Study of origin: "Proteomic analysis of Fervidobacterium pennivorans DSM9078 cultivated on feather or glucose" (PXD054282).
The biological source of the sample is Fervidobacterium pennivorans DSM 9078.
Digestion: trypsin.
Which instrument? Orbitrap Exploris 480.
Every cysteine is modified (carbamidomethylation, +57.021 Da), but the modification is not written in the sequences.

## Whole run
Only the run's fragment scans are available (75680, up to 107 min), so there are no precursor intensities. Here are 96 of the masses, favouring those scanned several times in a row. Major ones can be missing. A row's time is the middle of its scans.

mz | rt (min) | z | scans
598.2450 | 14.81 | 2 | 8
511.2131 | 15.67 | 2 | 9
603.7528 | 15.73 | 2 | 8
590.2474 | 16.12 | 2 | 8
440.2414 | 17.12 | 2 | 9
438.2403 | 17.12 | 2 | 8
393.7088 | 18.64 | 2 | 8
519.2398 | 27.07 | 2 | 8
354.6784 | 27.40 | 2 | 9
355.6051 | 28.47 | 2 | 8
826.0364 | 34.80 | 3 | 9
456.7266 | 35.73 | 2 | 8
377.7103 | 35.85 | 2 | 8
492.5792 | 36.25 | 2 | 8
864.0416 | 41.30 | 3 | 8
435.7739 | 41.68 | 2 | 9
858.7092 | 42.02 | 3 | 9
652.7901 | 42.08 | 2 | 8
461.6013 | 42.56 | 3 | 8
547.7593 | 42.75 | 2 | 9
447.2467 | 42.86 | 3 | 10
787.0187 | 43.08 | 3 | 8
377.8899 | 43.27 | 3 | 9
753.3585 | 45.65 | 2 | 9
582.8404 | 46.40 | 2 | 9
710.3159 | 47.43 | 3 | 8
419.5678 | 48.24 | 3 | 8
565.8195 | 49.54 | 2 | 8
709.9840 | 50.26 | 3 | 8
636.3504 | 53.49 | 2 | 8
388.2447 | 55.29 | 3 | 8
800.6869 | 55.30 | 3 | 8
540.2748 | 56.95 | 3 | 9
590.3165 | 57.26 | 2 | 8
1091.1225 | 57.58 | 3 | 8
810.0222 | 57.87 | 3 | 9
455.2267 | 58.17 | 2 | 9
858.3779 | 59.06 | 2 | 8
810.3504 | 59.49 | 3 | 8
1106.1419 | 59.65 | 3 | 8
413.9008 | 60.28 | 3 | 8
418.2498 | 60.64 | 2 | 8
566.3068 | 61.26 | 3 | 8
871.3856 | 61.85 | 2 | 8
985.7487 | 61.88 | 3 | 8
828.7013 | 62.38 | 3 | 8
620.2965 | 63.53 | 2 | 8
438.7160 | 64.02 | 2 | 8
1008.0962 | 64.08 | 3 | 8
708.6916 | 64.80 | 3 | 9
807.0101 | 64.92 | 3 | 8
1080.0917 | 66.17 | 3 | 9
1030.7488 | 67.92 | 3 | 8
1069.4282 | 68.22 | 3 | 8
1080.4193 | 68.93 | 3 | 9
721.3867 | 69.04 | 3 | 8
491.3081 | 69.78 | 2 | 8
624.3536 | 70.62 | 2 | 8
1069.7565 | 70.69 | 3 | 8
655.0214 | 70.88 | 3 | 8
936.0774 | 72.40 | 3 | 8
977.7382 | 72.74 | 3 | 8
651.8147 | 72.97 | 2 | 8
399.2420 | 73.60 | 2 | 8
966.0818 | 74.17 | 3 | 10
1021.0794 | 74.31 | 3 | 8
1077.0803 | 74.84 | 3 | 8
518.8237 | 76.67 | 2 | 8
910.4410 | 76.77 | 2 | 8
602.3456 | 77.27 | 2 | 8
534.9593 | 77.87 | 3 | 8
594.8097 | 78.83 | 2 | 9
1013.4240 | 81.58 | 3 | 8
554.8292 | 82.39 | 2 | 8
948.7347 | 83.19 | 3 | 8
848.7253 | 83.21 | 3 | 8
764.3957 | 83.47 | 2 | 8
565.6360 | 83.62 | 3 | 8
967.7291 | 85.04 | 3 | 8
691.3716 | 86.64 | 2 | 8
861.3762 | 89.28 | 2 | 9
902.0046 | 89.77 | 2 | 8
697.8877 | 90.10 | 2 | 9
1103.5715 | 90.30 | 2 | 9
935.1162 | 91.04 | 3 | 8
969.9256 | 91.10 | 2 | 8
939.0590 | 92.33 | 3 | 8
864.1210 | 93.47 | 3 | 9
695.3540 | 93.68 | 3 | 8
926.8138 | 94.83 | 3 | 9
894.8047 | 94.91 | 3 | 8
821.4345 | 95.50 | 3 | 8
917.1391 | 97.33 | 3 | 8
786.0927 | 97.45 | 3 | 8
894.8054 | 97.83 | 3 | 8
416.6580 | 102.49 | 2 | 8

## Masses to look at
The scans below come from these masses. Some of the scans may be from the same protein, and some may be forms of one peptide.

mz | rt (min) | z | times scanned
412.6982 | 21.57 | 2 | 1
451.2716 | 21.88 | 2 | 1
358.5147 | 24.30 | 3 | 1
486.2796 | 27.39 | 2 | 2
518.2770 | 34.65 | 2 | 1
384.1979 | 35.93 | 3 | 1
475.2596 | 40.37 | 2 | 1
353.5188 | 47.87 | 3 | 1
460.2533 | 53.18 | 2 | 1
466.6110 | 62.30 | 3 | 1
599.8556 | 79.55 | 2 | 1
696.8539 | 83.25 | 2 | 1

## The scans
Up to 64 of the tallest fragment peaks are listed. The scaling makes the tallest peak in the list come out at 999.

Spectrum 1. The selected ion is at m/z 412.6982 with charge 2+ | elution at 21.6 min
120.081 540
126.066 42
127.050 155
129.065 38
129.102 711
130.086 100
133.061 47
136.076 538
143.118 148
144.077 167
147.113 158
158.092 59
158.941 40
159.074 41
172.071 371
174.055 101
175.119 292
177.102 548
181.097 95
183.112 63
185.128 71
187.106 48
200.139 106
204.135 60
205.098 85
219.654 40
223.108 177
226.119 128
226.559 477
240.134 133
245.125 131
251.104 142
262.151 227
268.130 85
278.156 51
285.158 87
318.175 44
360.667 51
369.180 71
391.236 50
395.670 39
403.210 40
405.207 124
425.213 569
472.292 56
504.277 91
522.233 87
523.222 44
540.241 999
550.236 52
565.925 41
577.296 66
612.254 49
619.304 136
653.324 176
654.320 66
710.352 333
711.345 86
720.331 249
Peptide matches:
* NGLDYSR (confidence 99%)
Source protein: Ribonuclease P protein component (rnpA, H9UCT9)
Marked peaks:
- 136.08: imm(Y)
- 144.08: a2
- 158.09: y1-NH3
- 172.07: b2
- 175.12: y1
- 223.11: YS-CO internal
- 245.13: y2-NH3
- 251.10: YS internal
- 262.15: y2
- 268.13: b3-NH3
- 285.16: b3
- 425.21: y3
- 522.23: y4-H2O
- 523.22: y4-NH3
- 540.24: y4
- 653.32: y5
- 710.35: y6

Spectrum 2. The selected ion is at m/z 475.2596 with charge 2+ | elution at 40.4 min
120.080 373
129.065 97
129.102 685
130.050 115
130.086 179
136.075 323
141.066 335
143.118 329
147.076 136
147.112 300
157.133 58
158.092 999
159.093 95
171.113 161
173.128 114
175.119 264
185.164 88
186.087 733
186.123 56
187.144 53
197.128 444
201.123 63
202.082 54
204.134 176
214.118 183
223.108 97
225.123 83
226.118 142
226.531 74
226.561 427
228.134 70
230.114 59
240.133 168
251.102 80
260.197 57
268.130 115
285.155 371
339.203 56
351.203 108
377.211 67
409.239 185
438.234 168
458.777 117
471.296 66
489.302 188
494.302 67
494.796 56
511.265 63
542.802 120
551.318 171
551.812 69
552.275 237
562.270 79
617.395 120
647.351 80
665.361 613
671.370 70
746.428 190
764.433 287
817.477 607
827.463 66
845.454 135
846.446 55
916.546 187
Peptide matches:
* NAVLNSFGK (confidence 99%)
Source protein: DNA 3'-5' helicase (Ferpe_0950, H9UC17)
Marked peaks:
- 120.08: imm(F)
- 129.10: y1-H2O
- 130.09: y1-NH3
- 143.12: AV-CO internal
- 147.11: y1
- 158.09: a2
- 159.09: a2 isotope
- 171.11: AV internal
- 186.09: b2
- 186.12: y2-H2O
- 202.08: NS internal
- 204.13: y2
- 228.13: LN internal
- 268.13: b3-NH3
- 285.16: b3
- 351.20: y3
- 438.23: y4
- 552.28: y5
- 647.35: y6-H2O
- 665.36: y6
- 764.43: y7

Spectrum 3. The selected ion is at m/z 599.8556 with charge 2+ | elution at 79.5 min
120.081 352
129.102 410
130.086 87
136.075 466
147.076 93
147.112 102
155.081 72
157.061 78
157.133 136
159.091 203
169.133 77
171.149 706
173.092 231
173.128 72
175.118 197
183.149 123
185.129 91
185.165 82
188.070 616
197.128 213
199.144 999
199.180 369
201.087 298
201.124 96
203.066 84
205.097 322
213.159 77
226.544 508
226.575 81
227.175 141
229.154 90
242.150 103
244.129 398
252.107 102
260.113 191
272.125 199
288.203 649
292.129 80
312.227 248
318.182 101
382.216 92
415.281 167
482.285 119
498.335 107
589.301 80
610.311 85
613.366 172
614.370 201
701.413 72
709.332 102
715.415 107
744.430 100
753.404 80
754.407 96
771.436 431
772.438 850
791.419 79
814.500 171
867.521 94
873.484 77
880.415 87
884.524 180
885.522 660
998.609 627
Peptide matches:
* AEAILQIIEAK (confidence 99%)
Source protein: tRNA modification GTPase MnmE (mnmE, H9U9Y2)
Marked peaks:
- 129.10: y1-H2O
- 130.09: y1-NH3
- 147.11: y1
- 173.09: a2
- 201.09: b2
- 201.12: y2-NH3
- 244.13: a3
- 272.13: b3
- 701.41: y6
- 814.50: y7
- 998.61: y9

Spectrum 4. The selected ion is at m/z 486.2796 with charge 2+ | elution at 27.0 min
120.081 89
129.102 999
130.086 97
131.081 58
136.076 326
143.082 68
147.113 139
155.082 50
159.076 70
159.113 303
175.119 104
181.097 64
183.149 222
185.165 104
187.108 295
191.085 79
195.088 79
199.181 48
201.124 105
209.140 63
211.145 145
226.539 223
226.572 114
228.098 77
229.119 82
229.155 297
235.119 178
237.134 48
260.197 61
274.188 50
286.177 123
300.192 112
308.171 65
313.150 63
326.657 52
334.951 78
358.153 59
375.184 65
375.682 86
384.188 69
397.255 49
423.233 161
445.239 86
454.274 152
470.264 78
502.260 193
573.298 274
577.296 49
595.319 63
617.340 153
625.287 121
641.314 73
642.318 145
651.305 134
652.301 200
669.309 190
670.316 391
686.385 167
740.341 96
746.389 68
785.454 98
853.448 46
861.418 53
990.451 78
Peptide matches:
* SVVIAGPGSGK (confidence 99%)
Source protein: DNA 3'-5' helicase (Ferpe_0950, H9UC17)
Marked peaks:
- 129.10: y1-H2O
- 130.09: y1-NH3
- 147.11: y1
- 159.11: a2
- 187.11: b2
- 286.18: b3
- 445.24: y5
- 502.26: y6
- 573.30: y7
- 686.39: y8
- 785.45: y9
Likely also present: IKVEEDEYGHLK (3+, m/z 487.25): y2 260.20, y3 397.26, y4 454.27, y5 617.34, y6 746.39, y8 990.45

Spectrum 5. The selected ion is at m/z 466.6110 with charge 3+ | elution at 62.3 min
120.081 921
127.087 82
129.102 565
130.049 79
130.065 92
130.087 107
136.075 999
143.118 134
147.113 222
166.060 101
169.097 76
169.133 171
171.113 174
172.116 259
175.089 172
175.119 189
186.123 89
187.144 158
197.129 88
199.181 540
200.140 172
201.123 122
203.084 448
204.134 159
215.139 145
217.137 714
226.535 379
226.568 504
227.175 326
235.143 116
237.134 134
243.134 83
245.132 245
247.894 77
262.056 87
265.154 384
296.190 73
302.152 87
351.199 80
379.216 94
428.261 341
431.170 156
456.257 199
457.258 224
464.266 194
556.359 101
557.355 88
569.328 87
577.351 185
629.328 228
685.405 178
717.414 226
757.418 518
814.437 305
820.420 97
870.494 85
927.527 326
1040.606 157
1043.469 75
Peptide matches:
* MLILLEEKPGVR (confidence 99%)
Source protein: DNA 3'-5' helicase (Ferpe_0950, H9UC17)
Marked peaks:
- 175.12: y1
- 217.14: a2
- 245.13: b2
- 428.26: y4
- 464.27: y8++
- 556.36: y5
- 577.35: y10++
- 685.41: y6
- 814.44: y7
- 927.53: y8
- 1040.61: y9

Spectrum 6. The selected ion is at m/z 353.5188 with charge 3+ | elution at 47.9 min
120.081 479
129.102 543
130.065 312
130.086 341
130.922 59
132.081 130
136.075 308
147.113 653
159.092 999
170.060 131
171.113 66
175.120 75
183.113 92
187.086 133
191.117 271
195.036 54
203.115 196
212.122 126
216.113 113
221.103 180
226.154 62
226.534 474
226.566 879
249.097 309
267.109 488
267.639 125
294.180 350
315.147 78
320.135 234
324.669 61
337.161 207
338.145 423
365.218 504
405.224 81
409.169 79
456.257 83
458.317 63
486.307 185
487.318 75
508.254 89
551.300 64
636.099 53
Peptide matches:
* EHAIGWAFK (confidence 99%)
Source protein: phosphoribosylamine--glycine ligase (Ferpe_1968, H9UES3)
Marked peaks:
- 120.08: imm(F)
- 129.10: y1-H2O
- 130.09: y1-NH3
- 147.11: y1
- 159.09: imm(W)
- 171.11: IG internal
- 183.11: y3++
- 249.10: b2-H2O
- 267.11: b2
- 267.64: y4-NH3++
- 294.18: y2
- 315.15: GWA internal
- 320.14: b3-H2O
- 338.15: b3
- 365.22: y3
- 508.25: b5
- 551.30: y4

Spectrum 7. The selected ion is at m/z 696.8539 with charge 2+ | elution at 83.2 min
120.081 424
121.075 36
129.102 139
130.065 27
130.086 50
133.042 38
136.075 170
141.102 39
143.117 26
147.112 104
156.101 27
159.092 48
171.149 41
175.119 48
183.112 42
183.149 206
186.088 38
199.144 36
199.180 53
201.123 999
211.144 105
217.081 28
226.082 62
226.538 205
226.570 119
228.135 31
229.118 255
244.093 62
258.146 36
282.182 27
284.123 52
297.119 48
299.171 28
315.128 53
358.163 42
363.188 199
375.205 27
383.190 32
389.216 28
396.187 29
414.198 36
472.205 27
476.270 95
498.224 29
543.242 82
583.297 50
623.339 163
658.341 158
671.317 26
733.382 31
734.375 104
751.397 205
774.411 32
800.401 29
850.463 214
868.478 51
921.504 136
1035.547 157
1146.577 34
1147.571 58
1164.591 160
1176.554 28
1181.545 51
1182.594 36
Peptide matches:
* DIENAVQFLSEK (confidence 99%)
Source protein: tRNA modification GTPase MnmE (mnmE, H9U9Y2)
Marked peaks:
- 120.08: imm(F)
- 129.10: y1-H2O
- 130.09: y1-NH3
- 147.11: y1
- 186.09: NA internal
- 201.12: a2
- 217.08: SE internal
- 226.08: EN-H2O internal
- 228.14: VQ internal
- 229.12: b2
- 244.09: EN internal
- 258.15: y2-H2O
- 297.12: ENA-H2O internal
- 299.17: AVQ internal
- 315.13: ENA internal
- 358.16: b3
- 363.19: y3
- 375.21: VQF internal
- 389.22: QFL internal
- 414.20: ENAV internal
- 472.21: b4
- 476.27: y4
- 543.24: b5
- 623.34: y5
- 733.38: y6-H2O
- 734.38: y6-NH3
- 751.40: y6
- 850.46: y7
- 921.50: y8
- 1035.55: y9
- 1146.58: y10-H2O
- 1147.57: y10-NH3
- 1164.59: y10

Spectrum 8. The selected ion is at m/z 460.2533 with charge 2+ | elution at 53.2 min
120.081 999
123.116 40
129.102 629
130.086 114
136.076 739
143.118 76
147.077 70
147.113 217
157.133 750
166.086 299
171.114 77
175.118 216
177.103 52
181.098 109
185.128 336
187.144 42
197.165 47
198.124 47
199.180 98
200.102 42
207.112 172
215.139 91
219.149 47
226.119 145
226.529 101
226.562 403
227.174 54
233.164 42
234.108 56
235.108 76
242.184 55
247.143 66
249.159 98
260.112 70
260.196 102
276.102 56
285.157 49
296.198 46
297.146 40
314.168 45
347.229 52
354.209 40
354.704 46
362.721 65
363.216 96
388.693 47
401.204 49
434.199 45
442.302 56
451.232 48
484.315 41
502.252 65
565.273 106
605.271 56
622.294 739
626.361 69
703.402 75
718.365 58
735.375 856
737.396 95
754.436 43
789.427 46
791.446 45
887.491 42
Peptide matches:
* ALLGNFER (confidence 85%)
* another sequence or form (confidence 15%)
Source protein: Ribonuclease P protein component (rnpA, H9UCT9)
Marked peaks:
- 120.08: imm(F)
- 143.12: LG-CO internal
- 157.13: a2
- 171.11: LG internal
- 175.12: y1
- 185.13: b2
- 199.18: LL-CO internal
- 227.17: LL internal
- 285.16: LGN internal
- 434.20: y3-NH3
- 451.23: y3
- 565.27: y4
- 605.27: y5-NH3
- 622.29: y5
- 735.38: y6

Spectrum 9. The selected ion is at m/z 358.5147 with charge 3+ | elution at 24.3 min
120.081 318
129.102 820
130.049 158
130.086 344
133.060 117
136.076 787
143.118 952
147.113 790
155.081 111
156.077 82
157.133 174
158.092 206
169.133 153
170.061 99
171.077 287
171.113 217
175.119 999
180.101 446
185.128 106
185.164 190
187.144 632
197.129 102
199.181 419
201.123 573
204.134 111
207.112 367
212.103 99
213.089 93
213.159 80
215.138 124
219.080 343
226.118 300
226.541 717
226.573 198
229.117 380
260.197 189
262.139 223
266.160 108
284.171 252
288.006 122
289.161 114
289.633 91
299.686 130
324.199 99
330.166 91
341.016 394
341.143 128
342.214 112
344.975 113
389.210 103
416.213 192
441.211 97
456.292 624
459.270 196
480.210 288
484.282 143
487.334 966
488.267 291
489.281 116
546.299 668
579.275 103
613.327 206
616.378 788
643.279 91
Peptide matches:
* TLDMETVHK (confidence 90%)
Source protein: HAD-superfamily hydrolase, subfamily IIB (Ferpe_0496, H9UAU1)
Marked peaks:
- 129.10: y1-H2O
- 130.09: y1-NH3
- 147.11: y1
- 187.14: a2
- 197.13: b2-H2O
- 215.14: b2
- 266.16: y2-H2O
- 284.17: y2
- 330.17: b3
- 484.28: y4
- 613.33: y5

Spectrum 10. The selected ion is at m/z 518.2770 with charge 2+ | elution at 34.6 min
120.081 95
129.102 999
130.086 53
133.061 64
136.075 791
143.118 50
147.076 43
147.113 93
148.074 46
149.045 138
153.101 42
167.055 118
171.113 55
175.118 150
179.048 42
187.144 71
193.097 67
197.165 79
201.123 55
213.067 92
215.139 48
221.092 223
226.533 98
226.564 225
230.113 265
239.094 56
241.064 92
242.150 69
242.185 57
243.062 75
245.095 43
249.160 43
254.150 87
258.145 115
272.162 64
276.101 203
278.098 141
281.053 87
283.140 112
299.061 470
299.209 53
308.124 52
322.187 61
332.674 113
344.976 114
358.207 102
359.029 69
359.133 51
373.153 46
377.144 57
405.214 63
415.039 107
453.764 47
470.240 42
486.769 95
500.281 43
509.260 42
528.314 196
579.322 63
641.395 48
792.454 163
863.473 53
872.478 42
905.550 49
Peptide matches:
* YGSSIGLKPN (confidence 50%)
* YGSSIGIKPN (confidence 50%)
Source protein: DNA 3'-5' helicase (Ferpe_0950, H9UC17)
Marked peaks (best match):
- 133.06: y1
- 136.08: imm(Y)
- 193.10: a2
- 221.09: b2
- 230.11: y2
- 258.15: SIG internal
- 299.21: GLK internal
- 308.12: b3
- 358.21: y3
- 377.14: b4-H2O
- 528.31: y5
- 641.40: y6
- 872.48: y9

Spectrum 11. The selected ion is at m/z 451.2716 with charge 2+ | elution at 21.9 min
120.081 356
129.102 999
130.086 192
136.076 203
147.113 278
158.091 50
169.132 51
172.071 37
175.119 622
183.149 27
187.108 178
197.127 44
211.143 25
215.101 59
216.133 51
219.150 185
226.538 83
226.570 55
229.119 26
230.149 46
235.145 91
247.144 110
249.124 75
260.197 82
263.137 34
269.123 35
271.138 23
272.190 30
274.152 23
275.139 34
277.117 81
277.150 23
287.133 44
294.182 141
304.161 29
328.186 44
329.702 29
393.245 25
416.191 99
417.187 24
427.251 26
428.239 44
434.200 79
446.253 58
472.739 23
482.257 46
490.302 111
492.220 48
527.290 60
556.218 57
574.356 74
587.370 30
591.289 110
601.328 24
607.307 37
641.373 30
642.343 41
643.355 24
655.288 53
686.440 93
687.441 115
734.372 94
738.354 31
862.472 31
Peptide matches:
* DVIKGEIK (confidence 75%)
* another sequence or form (confidence 25%)
Source protein: tRNA modification GTPase MnmE (mnmE, H9U9Y2), if the peptide is right
Marked peaks:
- 129.10: y1-H2O
- 130.09: y1-NH3
- 147.11: y1
- 187.11: a2
- 215.10: b2
- 260.20: y2
- 328.19: b3
- 446.25: y4
- 574.36: y5
- 642.34: b6
- 687.44: y6

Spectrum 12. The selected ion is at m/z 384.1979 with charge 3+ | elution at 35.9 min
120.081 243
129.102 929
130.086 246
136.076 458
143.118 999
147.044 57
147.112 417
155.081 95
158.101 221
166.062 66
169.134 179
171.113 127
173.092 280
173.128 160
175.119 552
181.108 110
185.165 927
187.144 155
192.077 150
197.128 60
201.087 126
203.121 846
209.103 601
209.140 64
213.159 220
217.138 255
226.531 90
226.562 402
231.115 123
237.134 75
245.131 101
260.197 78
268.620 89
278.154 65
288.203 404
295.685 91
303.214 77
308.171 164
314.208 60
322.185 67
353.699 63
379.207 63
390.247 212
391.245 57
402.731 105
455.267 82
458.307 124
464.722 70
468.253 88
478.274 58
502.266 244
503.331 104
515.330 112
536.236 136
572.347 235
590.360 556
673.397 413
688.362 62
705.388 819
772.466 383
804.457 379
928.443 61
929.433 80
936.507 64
Peptide matches: unassigned

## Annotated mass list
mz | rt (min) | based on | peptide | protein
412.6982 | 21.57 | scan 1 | NGLDYSR | rnpA
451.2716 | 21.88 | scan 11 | DVIKGEIK (uncertain) | mnmE, if the peptide is right
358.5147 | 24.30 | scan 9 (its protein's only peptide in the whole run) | TLDMETVHK | HAD-superfamily hydrolase, subfamily IIB (H9UAU1) (rests on one peptide)
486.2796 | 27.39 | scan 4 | SVVIAGPGSGK | DNA 3'-5' helicase (H9UC17)
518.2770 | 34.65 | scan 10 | YGSSIGLKPN (I or L uncertain) | DNA 3'-5' helicase (H9UC17)
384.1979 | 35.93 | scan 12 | unknown | -
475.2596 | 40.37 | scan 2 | NAVLNSFGK | DNA 3'-5' helicase (H9UC17)
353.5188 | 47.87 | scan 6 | EHAIGWAFK | phosphoribosylamine--glycine ligase (H9UES3)
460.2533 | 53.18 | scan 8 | ALLGNFER | rnpA
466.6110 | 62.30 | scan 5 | MLILLEEKPGVR | DNA 3'-5' helicase (H9UC17)
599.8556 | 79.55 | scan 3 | AEAILQIIEAK | mnmE
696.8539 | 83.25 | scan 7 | DIENAVQFLSEK | mnmE

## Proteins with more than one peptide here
- Scans 1 and 8: 2 peptides of Ribonuclease P protein component (rnpA, H9UCT9). These scans cover residues 45-51 and 113-120 of its 131 residues.
- Scans 2, 4, 5 and 10: 4 peptides of DNA 3'-5' helicase (Ferpe_0950, H9UC17). These scans cover residues 36-55, 120-129 and 223-234 of its 648 residues.
- Scans 3 and 7: 2 peptides of tRNA modification GTPase MnmE (mnmE, H9U9Y2). These scans cover residues 188-198 and 252-263 of its 508 residues. Scan 11 may belong here too.